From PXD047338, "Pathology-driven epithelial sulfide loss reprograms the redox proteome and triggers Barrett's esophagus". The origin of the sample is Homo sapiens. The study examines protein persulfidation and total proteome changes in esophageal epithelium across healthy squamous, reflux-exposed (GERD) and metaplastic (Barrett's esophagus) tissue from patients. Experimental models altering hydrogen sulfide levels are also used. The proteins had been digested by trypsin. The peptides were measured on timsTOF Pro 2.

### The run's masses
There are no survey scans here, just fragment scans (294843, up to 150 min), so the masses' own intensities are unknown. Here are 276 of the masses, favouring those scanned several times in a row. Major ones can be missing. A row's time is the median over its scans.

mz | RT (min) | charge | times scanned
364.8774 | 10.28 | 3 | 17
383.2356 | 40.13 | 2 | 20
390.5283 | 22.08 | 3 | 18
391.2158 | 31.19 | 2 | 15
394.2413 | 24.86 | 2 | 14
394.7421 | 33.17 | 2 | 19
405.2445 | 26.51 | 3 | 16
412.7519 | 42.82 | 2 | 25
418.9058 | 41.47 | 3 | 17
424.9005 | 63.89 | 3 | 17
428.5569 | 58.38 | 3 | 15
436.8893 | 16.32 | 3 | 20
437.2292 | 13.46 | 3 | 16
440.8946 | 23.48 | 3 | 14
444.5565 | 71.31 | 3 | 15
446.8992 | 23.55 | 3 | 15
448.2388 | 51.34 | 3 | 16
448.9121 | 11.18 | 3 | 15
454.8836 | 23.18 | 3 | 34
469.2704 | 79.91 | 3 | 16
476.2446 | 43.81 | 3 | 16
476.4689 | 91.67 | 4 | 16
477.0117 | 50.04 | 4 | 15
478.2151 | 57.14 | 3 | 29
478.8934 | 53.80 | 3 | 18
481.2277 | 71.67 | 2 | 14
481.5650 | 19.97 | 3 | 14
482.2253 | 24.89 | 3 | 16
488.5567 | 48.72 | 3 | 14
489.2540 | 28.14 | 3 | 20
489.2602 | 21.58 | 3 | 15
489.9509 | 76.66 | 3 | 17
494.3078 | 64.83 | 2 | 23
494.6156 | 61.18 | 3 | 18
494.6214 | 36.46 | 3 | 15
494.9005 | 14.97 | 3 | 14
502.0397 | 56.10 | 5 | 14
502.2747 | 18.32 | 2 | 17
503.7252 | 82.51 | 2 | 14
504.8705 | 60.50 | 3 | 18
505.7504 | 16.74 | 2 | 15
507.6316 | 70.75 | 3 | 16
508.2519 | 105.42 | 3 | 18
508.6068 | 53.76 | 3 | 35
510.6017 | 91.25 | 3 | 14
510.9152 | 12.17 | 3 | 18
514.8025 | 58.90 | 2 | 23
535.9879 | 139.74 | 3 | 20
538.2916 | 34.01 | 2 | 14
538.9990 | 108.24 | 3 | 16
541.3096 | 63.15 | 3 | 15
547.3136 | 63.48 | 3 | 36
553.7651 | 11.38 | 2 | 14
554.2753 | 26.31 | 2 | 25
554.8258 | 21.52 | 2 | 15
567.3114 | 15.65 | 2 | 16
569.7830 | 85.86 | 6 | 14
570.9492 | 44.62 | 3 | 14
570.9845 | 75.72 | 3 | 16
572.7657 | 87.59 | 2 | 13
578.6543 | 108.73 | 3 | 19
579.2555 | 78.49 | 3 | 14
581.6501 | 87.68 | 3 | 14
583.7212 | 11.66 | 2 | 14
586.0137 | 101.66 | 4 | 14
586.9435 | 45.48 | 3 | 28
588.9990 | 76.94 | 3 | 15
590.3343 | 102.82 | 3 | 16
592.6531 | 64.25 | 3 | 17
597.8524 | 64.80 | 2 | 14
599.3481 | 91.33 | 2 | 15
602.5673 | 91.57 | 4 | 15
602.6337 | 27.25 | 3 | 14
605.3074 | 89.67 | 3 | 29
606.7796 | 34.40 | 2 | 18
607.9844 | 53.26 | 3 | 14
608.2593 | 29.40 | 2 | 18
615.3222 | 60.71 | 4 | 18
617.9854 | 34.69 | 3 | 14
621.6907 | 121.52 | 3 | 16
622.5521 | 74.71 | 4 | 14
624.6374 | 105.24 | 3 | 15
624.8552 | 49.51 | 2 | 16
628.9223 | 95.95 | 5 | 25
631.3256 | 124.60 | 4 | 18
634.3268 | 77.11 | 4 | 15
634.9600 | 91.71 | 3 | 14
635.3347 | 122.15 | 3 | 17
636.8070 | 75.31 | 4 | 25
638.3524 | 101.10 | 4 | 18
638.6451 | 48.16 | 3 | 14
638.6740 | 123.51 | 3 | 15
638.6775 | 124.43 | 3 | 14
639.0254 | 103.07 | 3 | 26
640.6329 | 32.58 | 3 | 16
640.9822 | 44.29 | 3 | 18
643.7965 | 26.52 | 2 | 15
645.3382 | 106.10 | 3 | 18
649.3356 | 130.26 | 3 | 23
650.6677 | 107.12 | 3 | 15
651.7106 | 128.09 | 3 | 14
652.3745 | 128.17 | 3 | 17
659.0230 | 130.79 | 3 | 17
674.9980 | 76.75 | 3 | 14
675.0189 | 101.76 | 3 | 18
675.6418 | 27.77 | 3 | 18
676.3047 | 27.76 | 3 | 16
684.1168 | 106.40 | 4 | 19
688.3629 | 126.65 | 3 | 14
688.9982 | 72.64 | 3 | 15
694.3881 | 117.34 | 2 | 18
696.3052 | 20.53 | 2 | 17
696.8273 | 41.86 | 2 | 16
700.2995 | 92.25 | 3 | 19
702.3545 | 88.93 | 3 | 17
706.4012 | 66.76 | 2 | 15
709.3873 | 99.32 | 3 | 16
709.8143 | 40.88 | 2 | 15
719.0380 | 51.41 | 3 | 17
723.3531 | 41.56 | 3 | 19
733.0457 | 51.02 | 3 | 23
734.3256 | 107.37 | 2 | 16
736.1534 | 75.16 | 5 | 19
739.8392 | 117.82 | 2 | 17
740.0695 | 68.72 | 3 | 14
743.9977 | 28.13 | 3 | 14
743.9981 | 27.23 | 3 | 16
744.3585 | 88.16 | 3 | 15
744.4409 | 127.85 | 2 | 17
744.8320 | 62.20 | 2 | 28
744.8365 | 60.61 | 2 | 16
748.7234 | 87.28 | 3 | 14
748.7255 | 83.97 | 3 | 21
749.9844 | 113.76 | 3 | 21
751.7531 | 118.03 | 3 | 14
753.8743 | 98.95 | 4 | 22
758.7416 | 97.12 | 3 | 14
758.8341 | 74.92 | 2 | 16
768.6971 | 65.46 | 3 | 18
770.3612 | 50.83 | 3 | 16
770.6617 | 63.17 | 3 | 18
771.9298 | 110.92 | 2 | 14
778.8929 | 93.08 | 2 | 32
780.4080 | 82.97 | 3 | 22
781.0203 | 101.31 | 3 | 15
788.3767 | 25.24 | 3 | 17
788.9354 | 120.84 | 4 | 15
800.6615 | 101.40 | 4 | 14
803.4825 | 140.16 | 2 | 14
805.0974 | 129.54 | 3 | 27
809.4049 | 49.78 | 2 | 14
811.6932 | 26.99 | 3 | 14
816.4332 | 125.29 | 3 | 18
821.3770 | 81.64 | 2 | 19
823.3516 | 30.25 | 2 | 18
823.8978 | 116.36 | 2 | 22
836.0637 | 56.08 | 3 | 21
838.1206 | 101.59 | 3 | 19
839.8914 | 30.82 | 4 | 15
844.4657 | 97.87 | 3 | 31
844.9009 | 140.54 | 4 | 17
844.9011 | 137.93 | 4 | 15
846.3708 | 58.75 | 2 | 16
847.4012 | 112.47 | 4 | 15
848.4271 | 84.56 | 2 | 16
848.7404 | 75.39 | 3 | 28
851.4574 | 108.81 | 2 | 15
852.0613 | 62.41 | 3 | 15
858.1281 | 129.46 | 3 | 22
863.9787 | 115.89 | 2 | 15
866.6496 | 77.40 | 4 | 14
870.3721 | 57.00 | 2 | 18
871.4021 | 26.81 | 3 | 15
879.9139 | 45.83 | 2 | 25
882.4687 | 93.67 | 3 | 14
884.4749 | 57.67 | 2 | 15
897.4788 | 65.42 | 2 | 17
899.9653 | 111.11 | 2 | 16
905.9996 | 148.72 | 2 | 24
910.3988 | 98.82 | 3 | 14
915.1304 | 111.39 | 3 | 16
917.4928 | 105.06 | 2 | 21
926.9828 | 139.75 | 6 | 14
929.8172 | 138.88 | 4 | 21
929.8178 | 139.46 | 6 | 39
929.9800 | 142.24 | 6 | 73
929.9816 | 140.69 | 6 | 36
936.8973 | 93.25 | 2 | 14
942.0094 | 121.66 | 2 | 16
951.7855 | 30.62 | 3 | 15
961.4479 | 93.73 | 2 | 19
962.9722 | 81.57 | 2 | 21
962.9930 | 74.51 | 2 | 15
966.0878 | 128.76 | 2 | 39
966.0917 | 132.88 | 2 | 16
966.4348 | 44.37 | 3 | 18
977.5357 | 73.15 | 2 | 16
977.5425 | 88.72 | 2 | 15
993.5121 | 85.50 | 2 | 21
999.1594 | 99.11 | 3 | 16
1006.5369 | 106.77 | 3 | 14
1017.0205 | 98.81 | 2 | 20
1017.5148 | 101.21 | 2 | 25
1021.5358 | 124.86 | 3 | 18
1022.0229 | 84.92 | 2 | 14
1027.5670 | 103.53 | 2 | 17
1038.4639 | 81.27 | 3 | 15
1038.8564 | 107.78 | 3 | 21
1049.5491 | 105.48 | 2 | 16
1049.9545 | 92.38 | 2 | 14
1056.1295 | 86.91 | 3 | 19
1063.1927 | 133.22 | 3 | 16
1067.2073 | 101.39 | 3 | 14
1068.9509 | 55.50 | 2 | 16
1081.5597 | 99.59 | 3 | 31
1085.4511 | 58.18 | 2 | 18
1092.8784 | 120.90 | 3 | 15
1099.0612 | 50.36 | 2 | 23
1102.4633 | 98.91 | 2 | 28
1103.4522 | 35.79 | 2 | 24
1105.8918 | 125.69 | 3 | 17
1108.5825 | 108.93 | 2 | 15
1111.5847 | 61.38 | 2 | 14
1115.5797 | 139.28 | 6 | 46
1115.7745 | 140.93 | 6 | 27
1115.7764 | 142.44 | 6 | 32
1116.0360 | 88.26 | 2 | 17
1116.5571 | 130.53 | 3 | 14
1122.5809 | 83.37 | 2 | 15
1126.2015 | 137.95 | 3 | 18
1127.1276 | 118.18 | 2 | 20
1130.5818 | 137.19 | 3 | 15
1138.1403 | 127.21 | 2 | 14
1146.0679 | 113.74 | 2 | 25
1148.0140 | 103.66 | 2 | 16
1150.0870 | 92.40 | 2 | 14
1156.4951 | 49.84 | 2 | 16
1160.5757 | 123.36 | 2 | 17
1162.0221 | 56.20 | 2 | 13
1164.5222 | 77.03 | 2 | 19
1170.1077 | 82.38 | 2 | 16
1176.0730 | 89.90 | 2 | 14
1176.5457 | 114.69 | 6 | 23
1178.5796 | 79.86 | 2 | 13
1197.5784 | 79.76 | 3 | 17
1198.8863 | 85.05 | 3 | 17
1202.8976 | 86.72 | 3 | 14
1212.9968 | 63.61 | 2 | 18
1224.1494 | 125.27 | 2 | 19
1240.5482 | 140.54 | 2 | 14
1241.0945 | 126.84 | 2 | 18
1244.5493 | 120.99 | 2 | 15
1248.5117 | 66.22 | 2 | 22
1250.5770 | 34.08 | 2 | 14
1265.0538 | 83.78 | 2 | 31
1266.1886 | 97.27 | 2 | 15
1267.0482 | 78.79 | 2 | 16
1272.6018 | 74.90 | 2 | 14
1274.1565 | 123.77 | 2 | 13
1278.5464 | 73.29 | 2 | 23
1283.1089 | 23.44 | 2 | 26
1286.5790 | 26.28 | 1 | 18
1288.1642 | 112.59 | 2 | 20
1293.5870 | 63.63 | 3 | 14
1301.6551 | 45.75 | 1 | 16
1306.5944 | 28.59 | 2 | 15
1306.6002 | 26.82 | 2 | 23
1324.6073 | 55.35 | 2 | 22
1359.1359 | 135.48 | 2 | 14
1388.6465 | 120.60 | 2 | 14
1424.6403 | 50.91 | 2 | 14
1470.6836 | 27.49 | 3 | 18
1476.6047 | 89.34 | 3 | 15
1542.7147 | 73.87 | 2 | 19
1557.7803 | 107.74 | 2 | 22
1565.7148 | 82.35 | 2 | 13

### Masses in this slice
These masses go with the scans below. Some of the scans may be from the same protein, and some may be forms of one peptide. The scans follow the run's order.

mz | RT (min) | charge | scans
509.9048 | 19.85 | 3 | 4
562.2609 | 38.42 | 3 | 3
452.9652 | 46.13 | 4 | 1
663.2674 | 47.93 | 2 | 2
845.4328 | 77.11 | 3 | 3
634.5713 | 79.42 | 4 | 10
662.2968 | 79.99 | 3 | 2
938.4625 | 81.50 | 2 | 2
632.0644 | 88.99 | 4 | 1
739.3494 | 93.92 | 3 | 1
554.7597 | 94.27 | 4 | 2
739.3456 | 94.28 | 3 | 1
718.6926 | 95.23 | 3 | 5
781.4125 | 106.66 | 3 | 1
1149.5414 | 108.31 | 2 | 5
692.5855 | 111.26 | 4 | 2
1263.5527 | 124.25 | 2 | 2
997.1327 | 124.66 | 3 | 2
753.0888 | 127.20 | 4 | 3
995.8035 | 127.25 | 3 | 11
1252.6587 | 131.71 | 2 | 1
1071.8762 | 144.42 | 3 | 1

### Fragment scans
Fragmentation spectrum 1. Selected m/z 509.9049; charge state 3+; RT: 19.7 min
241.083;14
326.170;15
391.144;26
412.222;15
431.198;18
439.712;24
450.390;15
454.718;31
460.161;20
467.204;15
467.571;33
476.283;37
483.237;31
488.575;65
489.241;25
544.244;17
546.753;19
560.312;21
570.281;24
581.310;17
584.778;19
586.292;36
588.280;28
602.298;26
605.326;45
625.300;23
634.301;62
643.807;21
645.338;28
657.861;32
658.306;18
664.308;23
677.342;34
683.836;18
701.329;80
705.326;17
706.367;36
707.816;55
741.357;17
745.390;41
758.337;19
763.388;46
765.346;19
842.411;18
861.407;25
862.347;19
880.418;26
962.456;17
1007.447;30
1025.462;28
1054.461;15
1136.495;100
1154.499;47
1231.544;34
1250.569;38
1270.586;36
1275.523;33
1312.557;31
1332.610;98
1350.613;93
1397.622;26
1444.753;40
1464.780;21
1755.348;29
Peptide matches:
1) LM(ox)IEM(ox)DGTENKSK, probability 99%
From: Alpha-enolase (ENO1, P06733)
Explained peaks:
y8-NH3 2+	431.198
y8 2+	439.712
y4	476.283
precursor-CH4SO 3+	488.575
b5-CH4SO	586.292
y11-CH4SO 2+	602.298
y5	605.326
y11-H2O 2+	625.300
y11 2+	634.301
y6	706.367
y12 2+	707.816
y7-H2O	745.390
b7-CH4SO	758.337
y7	763.388
y8-NH3	861.407
y9-H2O	1007.447
y9	1025.462
y10-H2O	1136.495
y10	1154.499
y11-NH3	1250.569
y12-CH4SO	1350.613

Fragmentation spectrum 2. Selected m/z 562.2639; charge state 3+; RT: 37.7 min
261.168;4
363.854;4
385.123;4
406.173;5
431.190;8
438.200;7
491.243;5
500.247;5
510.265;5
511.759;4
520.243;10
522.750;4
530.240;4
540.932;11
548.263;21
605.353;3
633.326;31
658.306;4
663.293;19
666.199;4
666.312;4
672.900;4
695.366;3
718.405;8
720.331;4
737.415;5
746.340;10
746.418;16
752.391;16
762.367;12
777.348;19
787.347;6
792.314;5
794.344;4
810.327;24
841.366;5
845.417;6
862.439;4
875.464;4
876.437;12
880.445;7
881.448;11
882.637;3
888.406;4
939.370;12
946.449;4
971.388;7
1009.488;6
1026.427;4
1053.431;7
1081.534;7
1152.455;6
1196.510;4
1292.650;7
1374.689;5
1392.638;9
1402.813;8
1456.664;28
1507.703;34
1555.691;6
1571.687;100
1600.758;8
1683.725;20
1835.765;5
Peptide matches:
1) IDKLM(diox)IEM(ox)DGTENK, probability 85%
2) none of these, probability 15%
From: Alpha-enolase (ENO1, P06733)
Explained peaks:
y4	491.243
DKLM(diox) internal	520.243
precursor-CH4SO 3+	540.932
y5	548.263
b5	633.326
y6	663.293
y13-H2O 2+	777.348
y7-H2O	792.314
y7	810.327
y8	939.370
y12	1456.664
y13	1571.687

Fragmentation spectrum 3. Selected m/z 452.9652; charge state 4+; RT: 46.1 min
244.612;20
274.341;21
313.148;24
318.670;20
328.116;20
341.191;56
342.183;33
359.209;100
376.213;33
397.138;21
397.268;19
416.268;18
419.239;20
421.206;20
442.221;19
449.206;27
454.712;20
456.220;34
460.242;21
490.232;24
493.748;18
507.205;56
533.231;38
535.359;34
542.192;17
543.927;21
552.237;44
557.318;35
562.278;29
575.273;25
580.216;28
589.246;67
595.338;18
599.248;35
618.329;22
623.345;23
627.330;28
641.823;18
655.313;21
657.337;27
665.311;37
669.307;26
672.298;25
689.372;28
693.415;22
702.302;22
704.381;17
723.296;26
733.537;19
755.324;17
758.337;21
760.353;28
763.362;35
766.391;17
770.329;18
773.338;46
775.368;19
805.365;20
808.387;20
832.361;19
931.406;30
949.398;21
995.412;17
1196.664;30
Peptide matches:
1) SGKYD(-h2o)LDFKSPDDPSR, probability 20%
2) S(-h2o)GKYDLDFKSPDDPSR, probability 15%
3) none of these, probability 65%
The peaks do not settle the modification site.
From: Alpha-enolase (ENO1, P06733), if the peptide is right
Explained peaks (first sequence):
PDD internal	328.116
y3-H2O	341.191
y3-NH3	342.183
y3	359.209
y8-H2O 2+	442.221
b8 2+	454.712
y4-H2O	456.220
b5	533.231
b10 2+	562.278
y5	589.246
y7-H2O	755.324
y13-NH3 2+	760.353
y7	773.338

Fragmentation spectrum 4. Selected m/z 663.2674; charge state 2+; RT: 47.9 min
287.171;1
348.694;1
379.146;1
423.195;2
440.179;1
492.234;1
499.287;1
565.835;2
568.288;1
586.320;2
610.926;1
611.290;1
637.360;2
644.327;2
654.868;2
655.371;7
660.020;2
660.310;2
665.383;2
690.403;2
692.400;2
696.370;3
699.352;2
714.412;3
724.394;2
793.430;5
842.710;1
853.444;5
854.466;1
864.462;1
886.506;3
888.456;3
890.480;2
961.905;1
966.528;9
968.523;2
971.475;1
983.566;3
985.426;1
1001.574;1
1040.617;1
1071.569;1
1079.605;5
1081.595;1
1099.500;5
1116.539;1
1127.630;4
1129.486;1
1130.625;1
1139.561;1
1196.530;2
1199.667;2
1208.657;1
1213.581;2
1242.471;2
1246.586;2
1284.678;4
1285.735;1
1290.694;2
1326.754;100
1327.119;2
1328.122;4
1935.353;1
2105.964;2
Peptide matches: unidentified

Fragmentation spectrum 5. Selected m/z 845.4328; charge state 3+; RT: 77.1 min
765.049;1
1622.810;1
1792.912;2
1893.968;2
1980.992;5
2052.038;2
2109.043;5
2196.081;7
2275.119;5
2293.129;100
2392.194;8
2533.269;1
Peptide matches:
1) AAVPSGASTGIYEALELRDNDKTR, probability 90%
From: Alpha-enolase (ENO1, P06733)
Explained peaks:
y21 3+	765.049
y13	1622.810
y15	1792.912
y16	1893.968
y17	1980.992
y18	2052.038
y19	2109.043
y20	2196.081
y21-H2O	2275.119
y21	2293.129
y22	2392.194

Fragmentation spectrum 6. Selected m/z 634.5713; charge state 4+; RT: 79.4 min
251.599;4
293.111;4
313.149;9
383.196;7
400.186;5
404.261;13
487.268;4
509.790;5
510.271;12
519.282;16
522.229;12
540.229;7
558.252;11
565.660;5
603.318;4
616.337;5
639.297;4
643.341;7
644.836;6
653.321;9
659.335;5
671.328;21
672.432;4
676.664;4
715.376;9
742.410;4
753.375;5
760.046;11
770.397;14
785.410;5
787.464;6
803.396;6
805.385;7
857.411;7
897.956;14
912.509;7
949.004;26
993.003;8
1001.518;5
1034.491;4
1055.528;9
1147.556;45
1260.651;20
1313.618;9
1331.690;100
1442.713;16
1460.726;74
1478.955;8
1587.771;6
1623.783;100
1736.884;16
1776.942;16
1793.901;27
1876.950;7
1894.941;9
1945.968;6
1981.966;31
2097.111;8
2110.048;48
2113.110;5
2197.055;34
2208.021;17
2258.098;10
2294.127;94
Against scan 5, the neutral mass is about 0.98 Da heavier. Shifted by that mass: that scan's y13 to 1623.783, y15 to 1793.901, y16 to 1894.941, y17 to 1981.966, y19 to 2110.048.
Peptide matches:
1) AAVPSGASTGIYEALELRDN(deam)DKTR, probability 90%
From: Alpha-enolase (ENO1, P06733)
Explained peaks:
YE internal	293.111
PSGA internal	313.149
y9 3+	383.196
y3	404.261
y4	519.282
y13-H2O 2+	803.396
y8-NH3	1001.518
y19 2+	1055.528
y9	1147.556
y10	1260.651
y11	1331.690
y12-H2O	1442.713
y12	1460.726
y13	1623.783
y14	1736.884
y15	1793.901
y16-H2O	1876.950
y16	1894.941
y17	1981.966
y19	2110.048
y20	2197.055
y21	2294.127

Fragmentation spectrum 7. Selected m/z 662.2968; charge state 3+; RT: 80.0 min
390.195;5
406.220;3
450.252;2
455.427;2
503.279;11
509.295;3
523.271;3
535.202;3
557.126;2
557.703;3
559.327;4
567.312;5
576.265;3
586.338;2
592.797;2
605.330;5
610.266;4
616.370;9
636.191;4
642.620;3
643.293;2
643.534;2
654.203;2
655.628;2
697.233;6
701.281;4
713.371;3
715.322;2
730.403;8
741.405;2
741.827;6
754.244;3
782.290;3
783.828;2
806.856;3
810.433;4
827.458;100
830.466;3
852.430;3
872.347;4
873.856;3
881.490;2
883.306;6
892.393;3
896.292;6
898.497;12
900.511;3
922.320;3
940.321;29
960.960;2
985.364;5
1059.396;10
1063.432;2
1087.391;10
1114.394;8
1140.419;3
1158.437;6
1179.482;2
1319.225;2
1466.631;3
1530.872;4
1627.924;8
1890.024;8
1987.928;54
Peptide matches:
1) DATNVGDEGGFAPNILENK + an aluminium ion in place of three protons (+23.958 Da) (site open), probability 90%
From: Alpha-enolase (ENO1, P06733)
Explained peaks:
y3	390.195
y4	503.279
PNILE internal	567.312
y5	616.370
b7	697.233
y6-NH3	713.371
y6	730.403
y7-NH3	810.433
y7	827.458
y8-NH3	881.490
b9	883.306
y8	898.497
b10-H2O	922.320
b10	940.321
a11	1059.396
b11	1087.391
b12-H2O	1140.419
b12	1158.437

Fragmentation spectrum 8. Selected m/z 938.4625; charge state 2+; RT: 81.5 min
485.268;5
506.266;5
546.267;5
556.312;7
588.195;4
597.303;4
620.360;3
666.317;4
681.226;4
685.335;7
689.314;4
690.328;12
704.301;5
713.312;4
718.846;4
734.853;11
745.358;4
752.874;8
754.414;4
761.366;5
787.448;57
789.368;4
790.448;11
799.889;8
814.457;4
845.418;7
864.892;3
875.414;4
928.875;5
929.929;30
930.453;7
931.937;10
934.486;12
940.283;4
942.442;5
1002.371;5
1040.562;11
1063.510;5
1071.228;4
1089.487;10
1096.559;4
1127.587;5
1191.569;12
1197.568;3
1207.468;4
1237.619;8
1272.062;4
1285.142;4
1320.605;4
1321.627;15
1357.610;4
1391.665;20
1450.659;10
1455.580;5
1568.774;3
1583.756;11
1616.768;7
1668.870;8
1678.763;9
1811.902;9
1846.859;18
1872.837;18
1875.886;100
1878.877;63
Peptide matches:
1) EIEIAEQEM(ox)PALM(ox)ALR, probability 99%
From: Adenosylhomocysteinase 3 (AHCYL2, Q96HN2)
Explained peaks:
b4	485.268
y4	506.266
b6	685.335
y13 2+	752.874
y7	787.448
y8	934.486
b8	942.442
y9	1063.510
b9	1089.487
y10-CH4SO	1127.587
y10	1191.569
y11	1320.605
y12	1391.665
y14-NH3	1616.768

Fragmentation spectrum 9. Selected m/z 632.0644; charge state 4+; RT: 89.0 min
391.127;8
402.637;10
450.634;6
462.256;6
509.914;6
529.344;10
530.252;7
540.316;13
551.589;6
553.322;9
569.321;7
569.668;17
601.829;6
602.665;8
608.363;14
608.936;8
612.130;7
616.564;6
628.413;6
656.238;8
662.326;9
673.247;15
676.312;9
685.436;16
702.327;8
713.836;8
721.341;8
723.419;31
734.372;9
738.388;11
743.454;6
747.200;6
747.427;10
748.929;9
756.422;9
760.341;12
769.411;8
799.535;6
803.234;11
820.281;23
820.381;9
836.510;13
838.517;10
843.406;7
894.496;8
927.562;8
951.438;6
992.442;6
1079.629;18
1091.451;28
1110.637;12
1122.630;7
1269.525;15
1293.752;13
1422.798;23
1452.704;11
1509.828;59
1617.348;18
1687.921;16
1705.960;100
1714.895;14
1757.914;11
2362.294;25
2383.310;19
Peptide matches:
1) QDM(ox)PNAM(ox)PVSELTDKLGLQHLR, probability 90%
From: ADP-ribosylation factor 5 (ARF5, P84085)
Explained peaks:
b3	391.127
y9 2+	540.316
y4	553.322
y15 3+	569.321
b6-NH3	656.238
b6	673.247
y6	723.419
b7	820.281
y7	836.510
y9	1079.629
y11	1293.752
y12	1422.798
y13	1509.828
y15-H2O	1687.921
y15	1705.960

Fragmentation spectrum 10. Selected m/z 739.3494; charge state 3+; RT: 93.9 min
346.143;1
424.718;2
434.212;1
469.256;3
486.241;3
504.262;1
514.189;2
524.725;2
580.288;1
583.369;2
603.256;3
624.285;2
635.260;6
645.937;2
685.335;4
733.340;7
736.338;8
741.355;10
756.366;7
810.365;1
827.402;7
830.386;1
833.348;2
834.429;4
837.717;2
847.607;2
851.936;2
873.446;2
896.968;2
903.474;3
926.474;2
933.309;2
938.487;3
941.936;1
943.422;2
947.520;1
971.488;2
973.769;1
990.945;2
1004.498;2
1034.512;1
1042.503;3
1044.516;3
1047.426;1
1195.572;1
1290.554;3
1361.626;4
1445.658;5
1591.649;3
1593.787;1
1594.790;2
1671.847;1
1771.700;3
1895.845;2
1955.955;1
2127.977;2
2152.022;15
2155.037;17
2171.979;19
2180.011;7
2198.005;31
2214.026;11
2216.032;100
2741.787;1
Peptide matches:
1) AGYTDKVVIGM(ox)DVAASEFFR + an aluminium ion in place of three protons (+23.958 Da) (site open), probability 40%
2) none of these, probability 60%
From: Alpha-enolase (ENO1, P06733), if the peptide is right
Explained peaks:
y3	469.256
b9 2+	486.241
y4-H2O	580.288
y5	685.335
precursor-H2O 3+	733.340
y6	756.366
y7-NH3	810.365
y7	827.402
y15-NH3 2+	834.429
y8	926.474
b9	971.488
b12	1290.554
y19-NH3	2127.977
precursor	2216.032

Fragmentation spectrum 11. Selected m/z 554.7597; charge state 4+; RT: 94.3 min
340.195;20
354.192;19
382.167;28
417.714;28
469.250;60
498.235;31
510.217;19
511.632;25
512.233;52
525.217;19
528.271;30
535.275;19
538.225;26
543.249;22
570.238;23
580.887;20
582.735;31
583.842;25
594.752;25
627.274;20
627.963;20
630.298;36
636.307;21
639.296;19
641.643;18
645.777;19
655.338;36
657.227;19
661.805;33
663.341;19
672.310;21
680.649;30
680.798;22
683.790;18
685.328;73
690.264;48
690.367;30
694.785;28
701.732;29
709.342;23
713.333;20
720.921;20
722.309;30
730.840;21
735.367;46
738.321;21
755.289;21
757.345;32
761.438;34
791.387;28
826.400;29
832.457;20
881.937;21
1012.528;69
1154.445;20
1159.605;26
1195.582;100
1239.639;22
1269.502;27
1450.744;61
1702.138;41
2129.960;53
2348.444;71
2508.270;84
Peptide matches:
1) AGYTDKVVIGM(ox)DVAASEFFR, carrying an aluminium ion in place of three protons (+23.958 Da) at an undetermined site, probability 40%
2) none of these, probability 60%
From: Alpha-enolase (ENO1, P06733), if the peptide is right
Explained peaks:
b8 2+	417.714
y3	469.250
b6	636.307
b12 2+	645.777
y5	685.328
b14-NH3 2+	722.309
b14 2+	730.840
b7	735.367
b15-H2O 2+	757.345
y11	1269.502

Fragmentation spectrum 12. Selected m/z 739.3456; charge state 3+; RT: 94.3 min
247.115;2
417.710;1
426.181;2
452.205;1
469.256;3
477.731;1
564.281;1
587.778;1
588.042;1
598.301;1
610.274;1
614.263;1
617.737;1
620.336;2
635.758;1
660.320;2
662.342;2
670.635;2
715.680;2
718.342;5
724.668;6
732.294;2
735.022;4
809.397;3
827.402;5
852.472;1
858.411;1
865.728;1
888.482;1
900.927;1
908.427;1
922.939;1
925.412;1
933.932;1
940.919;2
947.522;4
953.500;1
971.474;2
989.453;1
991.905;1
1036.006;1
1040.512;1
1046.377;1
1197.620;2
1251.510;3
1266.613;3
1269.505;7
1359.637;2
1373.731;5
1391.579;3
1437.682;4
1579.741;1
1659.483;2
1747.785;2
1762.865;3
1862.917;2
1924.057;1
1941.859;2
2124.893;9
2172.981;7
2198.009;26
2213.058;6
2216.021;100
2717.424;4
Peptide matches: none found

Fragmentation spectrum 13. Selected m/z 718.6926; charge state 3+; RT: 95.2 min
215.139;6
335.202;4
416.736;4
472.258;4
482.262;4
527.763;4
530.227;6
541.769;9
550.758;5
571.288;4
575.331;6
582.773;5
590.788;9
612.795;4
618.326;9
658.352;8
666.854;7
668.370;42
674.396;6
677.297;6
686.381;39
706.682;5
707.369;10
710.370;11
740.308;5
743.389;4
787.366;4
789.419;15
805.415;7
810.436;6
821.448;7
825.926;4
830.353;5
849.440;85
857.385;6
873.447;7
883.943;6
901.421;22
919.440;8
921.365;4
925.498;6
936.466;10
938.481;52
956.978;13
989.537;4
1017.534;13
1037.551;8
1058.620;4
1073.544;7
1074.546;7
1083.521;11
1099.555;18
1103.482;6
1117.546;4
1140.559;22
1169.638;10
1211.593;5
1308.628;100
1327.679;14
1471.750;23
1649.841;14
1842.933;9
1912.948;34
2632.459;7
Peptide matches:
1) EIFDSRGNPTVEVDLFTSK, probability 90%
From: Alpha-enolase (ENO1, P06733)
Explained peaks:
a2	215.139
y4	482.262
b10-NH3 2+	550.758
y11 2+	618.326
y6	710.370
b7-H2O	787.366
b8-H2O	901.421
b8	919.440
y8	938.481
y9	1037.551
b10	1117.546
y15	1649.841

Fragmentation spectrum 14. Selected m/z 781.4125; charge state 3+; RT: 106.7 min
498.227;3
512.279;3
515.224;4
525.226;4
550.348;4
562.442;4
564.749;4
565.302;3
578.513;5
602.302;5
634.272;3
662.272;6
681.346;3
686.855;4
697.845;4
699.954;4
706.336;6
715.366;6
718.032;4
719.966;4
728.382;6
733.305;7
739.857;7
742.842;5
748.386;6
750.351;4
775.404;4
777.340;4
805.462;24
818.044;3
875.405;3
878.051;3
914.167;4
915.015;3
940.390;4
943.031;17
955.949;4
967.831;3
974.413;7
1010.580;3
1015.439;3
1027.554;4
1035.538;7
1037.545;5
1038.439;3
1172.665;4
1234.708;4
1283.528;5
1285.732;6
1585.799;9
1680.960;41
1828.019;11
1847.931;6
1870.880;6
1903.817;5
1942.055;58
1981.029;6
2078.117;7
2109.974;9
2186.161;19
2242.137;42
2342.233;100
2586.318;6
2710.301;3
Peptide matches:
1) VGDEGGFAPNILENKEGLELLK, probability 90%
From: Alpha-enolase (ENO1, P06733)
Explained peaks:
b7	662.272
b8	733.305
y21 3+	748.386
precursor-H2O 3+	775.404
y14 2+	805.462
y17 2+	943.031
y19-NH3 2+	1027.554
y10	1172.665
y11	1285.732
y15	1680.960
y16	1828.019
y18	1942.055
y20	2186.161
precursor	2342.233

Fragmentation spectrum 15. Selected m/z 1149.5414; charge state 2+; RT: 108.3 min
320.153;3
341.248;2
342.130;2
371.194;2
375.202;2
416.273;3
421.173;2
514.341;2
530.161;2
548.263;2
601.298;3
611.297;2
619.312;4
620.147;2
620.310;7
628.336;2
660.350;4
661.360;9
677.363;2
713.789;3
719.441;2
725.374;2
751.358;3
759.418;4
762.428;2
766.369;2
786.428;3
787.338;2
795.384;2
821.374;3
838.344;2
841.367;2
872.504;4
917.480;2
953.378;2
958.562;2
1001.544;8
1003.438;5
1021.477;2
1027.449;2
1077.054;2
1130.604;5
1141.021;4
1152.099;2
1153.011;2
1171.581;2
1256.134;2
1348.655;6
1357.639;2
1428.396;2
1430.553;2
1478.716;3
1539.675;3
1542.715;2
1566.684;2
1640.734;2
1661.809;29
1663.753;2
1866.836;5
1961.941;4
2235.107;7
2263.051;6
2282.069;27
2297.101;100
Peptide matches:
1) ATFLDAW(ox)EAM(ox)EELVDEGLVK, probability 90%
From: Aldo-keto reductase family 1 member B10 (AKR1B10, O60218)
Explained peaks:
b3	320.153
b5	548.263
b6-H2O	601.298
b6	619.312
y6	660.350
y7	759.418
b7	821.374
y8	872.504
y9	1001.544
b9-H2O	1003.438
b9	1021.477
y10	1130.604
precursor-NH3 2+	1141.021
y12	1348.655
b13	1539.675

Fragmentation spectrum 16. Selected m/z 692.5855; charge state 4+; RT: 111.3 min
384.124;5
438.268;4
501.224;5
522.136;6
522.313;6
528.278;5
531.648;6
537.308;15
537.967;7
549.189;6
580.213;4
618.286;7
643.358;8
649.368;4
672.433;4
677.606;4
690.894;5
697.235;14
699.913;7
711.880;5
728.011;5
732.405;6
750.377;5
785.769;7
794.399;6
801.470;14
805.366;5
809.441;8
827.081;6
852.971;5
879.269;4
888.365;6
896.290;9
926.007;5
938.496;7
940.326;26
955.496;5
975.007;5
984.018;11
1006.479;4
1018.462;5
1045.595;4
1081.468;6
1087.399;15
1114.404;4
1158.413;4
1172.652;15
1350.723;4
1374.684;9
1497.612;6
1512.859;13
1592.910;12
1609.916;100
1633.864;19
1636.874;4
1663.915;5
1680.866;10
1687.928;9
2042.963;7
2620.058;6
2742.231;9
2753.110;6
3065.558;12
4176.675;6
Peptide matches:
1) DATNVGDEGGFAPNILENKEGLELLK, carrying an aluminium ion in place of three protons (+23.958 Da) at an undetermined site, probability 40%
2) none of these, probability 60%
From: Alpha-enolase (ENO1, P06733), if the peptide is right
Explained peaks:
PNIL internal	438.268
b5	501.224
y9 2+	522.313
y14 3+	537.308
y6	672.433
b7	697.235
y12 2+	699.913
y7	801.470
b10	940.326
b11	1087.399
b12	1158.413
y10	1172.652
y13	1512.859
y14-NH3	1592.910
y14	1609.916
y15-NH3	1663.915

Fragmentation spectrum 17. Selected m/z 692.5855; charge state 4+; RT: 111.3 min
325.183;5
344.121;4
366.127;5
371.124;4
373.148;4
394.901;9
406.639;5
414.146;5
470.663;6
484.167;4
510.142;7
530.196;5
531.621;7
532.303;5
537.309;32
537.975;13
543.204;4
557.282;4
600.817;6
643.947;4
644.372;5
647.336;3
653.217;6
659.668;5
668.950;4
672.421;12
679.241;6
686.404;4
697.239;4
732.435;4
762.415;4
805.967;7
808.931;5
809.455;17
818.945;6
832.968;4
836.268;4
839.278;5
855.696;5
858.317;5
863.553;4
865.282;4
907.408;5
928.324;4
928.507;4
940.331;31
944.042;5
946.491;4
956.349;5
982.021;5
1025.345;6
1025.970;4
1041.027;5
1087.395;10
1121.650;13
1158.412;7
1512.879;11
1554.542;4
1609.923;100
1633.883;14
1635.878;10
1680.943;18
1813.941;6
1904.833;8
Peptide matches:
1) DATNVGDEGGFAPNILENKEGLELLK + an aluminium ion in place of three protons (+23.958 Da) (site open), probability 40%
2) none of these, probability 60%
From: Alpha-enolase (ENO1, P06733), if the peptide is right
Explained peaks:
y14 3+	537.309
y6	672.421
b7	697.239
b9-H2O	865.282
b10	940.331
b11	1087.395
b12	1158.412
y13	1512.879
y14	1609.923
y15	1680.943

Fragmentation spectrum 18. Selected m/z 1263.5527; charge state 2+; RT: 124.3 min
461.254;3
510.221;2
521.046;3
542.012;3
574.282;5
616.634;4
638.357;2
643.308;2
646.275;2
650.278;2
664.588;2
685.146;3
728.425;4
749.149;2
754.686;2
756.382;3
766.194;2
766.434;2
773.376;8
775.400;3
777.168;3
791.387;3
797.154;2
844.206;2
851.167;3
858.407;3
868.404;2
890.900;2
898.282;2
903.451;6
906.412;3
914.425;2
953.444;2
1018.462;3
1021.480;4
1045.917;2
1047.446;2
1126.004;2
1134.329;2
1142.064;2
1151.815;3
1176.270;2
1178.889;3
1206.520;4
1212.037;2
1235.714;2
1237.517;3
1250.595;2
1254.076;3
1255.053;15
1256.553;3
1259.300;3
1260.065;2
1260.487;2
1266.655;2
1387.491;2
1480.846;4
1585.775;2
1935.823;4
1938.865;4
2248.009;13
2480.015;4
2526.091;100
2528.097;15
Peptide matches:
1) DYPVVSIEDPFDQDDW(ox)GAWQK, probability 35%
2) none of these, probability 65%
From: Alpha-enolase (ENO1, P06733), if the peptide is right
Explained peaks:
y3	461.254
b5	574.282
b6-H2O	643.308
b7-H2O	756.382
y6	791.387
b8	903.451
y7	906.412
b9	1018.462
precursor-NH3 2+	1255.053
y16-NH3	1935.823
y19	2248.009

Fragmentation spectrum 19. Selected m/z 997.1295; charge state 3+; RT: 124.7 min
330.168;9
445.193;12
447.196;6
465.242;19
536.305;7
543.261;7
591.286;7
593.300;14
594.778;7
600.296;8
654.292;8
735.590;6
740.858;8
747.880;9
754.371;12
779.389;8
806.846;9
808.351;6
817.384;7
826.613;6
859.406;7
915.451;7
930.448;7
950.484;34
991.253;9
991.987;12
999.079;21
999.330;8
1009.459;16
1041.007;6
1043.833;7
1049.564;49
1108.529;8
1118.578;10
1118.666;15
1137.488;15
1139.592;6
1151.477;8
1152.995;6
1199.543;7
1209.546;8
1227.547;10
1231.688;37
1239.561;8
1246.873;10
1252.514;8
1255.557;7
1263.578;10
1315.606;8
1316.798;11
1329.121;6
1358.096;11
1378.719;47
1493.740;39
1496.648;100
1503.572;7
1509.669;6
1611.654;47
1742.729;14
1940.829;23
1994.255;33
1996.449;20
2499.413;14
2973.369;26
Peptide matches:
1) SFIKDYPVVSIEDPFDQDDWGAW(kyn)QK, probability 90%
From: Alpha-enolase (ENO1, P06733)
Explained peaks:
SIED internal	445.193
GAW(kyn)Q internal	447.196
y3	465.242
y5	593.300
b6	754.371
y6	779.389
b8	950.484
b9	1049.564
b10-H2O	1118.578
y9	1137.488
b21 2+	1227.547
b11-H2O	1231.688
y10	1252.514
b23 2+	1358.096
b12	1378.719
b13	1493.740
y12	1496.648
y13	1611.654
y16	1940.829

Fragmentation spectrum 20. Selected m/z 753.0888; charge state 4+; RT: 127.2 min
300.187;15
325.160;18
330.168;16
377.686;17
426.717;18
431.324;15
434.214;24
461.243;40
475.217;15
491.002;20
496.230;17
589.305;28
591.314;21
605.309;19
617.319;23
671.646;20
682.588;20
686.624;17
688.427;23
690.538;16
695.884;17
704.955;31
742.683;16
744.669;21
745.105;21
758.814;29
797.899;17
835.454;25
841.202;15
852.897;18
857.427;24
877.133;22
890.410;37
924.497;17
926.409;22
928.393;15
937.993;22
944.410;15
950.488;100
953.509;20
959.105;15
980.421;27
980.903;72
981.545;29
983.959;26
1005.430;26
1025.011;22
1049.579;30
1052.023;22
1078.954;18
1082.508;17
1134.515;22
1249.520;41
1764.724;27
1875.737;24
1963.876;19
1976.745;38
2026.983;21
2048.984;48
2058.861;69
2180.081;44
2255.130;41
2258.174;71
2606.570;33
Peptide matches:
1) SFIKDYPVVSIEDPFDQDDWGAWQK plus an aluminium ion in place of three protons (+23.958 Da), site not determined, probability 40%
2) none of these, probability 60%
From: Alpha-enolase (ENO1, P06733), if the peptide is right
Explained peaks:
VSI internal	300.187
b6 2+	377.686
y3	461.243
DYPV internal	475.217
y5	589.305
b5	591.314
y12 2+	758.814
y7	890.410
y15-H2O 2+	928.393
b8	950.488
y16 2+	980.903
y8	1005.430
b9	1049.579

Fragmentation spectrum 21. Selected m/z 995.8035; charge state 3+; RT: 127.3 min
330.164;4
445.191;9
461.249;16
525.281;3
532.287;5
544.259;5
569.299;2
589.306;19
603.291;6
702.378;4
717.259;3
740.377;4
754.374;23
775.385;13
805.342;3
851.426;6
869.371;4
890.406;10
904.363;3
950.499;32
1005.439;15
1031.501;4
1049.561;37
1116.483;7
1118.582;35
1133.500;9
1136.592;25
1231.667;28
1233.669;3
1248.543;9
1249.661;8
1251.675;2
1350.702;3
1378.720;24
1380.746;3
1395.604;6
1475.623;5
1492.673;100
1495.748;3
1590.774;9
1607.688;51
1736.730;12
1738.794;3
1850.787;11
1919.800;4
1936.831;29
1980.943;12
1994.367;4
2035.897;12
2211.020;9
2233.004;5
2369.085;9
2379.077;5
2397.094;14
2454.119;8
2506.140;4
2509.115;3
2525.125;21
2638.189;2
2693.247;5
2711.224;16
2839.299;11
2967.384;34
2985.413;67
Relative to scan 19, the neutral mass is about 3.98 Da lighter. Recurring here: scan 19's b6, b8, b9 and b12. Moved by the same mass: that scan's y9 to 1133.500, y10 to 1248.543, y12 to 1492.673, y13 to 1607.688, y16 to 1936.831.
Peptide matches:
1) SFIKDYPVVSIEDPFDQDDWGAWQK, probability 99%
From: Alpha-enolase (ENO1, P06733)
Explained peaks:
SIE internal	330.164
SIED internal	445.191
y3	461.249
b9 2+	525.281
y4	532.287
y5	589.306
b6	754.374
y6	775.385
b7	851.426
y7	890.406
b8	950.499
y8	1005.439
b9	1049.561
y9-NH3	1116.483
b10-H2O	1118.582
y9	1133.500
b10	1136.592
b11-H2O	1231.667
y10	1248.543
b11	1249.661
b12	1378.720
y11	1395.604
y12-NH3	1475.623
y12	1492.673
b14	1590.774
y13	1607.688
y14	1736.730
y16-NH3	1919.800
y16	1936.831
b17	1980.943
y17	2035.897
b19	2211.020
a20	2369.085
b20-H2O	2379.077
b20	2397.094
b21	2454.119
b22	2525.125
y22	2638.189
b23-H2O	2693.247
b23	2711.224
b24	2839.299

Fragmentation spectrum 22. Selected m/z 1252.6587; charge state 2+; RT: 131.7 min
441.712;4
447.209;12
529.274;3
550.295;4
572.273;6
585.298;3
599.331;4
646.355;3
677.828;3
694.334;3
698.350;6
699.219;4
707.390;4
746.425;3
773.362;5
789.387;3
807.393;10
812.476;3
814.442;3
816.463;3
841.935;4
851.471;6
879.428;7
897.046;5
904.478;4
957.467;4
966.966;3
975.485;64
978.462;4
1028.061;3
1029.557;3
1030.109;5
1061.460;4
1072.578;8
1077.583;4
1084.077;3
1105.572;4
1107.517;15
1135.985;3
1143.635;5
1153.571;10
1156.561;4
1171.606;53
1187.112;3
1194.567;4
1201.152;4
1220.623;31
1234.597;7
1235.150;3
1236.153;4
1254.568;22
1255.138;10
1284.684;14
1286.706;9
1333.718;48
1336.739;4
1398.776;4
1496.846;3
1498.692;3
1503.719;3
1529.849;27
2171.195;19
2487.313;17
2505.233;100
Peptide matches:
1) HIADLAGNSEVILPVPAFNVINGGS, probability 90%
From: Alpha-enolase (ENO1, P06733)
Explained peaks:
PAFNV internal	529.274
b5	550.295
y8-H2O	789.387
y8	807.393
b9	879.428
y10-H2O	957.467
y10	975.485
b20 2+	1029.557
b21-NH3 2+	1077.583
y12	1171.606
b12	1220.623
y13	1284.684
b13	1333.718
y15	1496.846
b15	1529.849
b21	2171.195

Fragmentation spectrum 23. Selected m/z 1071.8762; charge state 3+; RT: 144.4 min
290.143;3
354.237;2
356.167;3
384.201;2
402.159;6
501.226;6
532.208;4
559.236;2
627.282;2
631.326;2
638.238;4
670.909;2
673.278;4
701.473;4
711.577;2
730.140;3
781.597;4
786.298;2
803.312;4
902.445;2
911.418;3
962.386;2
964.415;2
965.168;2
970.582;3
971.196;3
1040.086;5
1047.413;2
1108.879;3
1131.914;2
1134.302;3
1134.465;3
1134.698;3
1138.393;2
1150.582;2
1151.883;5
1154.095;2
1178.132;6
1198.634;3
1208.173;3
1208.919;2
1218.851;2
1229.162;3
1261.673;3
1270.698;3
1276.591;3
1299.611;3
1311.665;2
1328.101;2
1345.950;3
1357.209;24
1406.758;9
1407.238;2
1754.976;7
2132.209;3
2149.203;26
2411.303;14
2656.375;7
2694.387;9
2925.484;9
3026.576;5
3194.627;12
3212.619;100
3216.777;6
Peptide matches:
1) DATNVGDEGGFAPNILENKEGLELLKTAIGK, probability 60%
2) none of these, probability 40%
From: Alpha-enolase (ENO1, P06733), if the peptide is right
Explained peaks:
b4	402.159
b5	501.226
b7	673.278
b12	1134.465
y26 2+	1357.209
y27 2+	1406.758
y25	2656.375

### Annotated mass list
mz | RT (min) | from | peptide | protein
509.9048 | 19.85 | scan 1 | LM(ox)IEM(ox)DGTENKSK | ENO1
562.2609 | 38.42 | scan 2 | IDKLM(diox)IEM(ox)DGTENK | ENO1
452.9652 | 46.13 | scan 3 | SGKYD(-h2o)LDFKSPDDPSR (only a guess) | ENO1, if the peptide is right
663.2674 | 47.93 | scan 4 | unknown | -
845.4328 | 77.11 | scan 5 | AAVPSGASTGIYEALELRDNDKTR | ENO1
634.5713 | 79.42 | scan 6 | AAVPSGASTGIYEALELRDN(deam)DKTR | ENO1
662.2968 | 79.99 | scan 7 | DATNVGDEGGFAPNILENK with an aluminium ion in place of three protons (+23.958 Da) (unlocalised) | ENO1
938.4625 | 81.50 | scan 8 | EIEIAEQEM(ox)PALM(ox)ALR | AHCYL2
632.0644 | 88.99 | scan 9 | QDM(ox)PNAM(ox)PVSELTDKLGLQHLR | ARF5
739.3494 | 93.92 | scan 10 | AGYTDKVVIGM(ox)DVAASEFFR plus an aluminium ion in place of three protons (+23.958 Da), site not determined (only a guess) | ENO1, if the peptide is right
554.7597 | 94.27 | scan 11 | AGYTDKVVIGM(ox)DVAASEFFR and an aluminium ion in place of three protons (+23.958 Da), position not fixed by the fragments (only a guess) | ENO1, if the peptide is right
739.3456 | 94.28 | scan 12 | unknown | -
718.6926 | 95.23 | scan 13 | EIFDSRGNPTVEVDLFTSK | ENO1
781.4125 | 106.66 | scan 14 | VGDEGGFAPNILENKEGLELLK | ENO1
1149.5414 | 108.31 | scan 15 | ATFLDAW(ox)EAM(ox)EELVDEGLVK | AKR1B10
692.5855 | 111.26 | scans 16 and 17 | DATNVGDEGGFAPNILENKEGLELLK with an aluminium ion in place of three protons (+23.958 Da); the site is not settled (only a guess) | ENO1, if the peptide is right
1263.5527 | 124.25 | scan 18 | DYPVVSIEDPFDQDDW(ox)GAWQK (only a guess) | ENO1, if the peptide is right
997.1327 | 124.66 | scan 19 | SFIKDYPVVSIEDPFDQDDWGAW(kyn)QK | ENO1
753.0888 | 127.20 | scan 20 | SFIKDYPVVSIEDPFDQDDWGAWQK with an aluminium ion in place of three protons (+23.958 Da) (unlocalised) (only a guess) | ENO1, if the peptide is right
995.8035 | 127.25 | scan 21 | SFIKDYPVVSIEDPFDQDDWGAWQK | ENO1
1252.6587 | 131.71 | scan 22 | HIADLAGNSEVILPVPAFNVINGGS | ENO1
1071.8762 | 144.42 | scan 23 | DATNVGDEGGFAPNILENKEGLELLKTAIGK (uncertain) | ENO1, if the peptide is right

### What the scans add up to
- Scans 1, 2, 5, 6, 7, 13, 14, 19, 21 and 22: 8 peptides of Alpha-enolase (ENO1, P06733). These scans cover residues 10-28, 33-56, 90-105, 133-157, 203-228 and 282-306 of its 434 residues. Scans 3, 10, 11, 16, 17, 18, 20 and 23 may belong here too.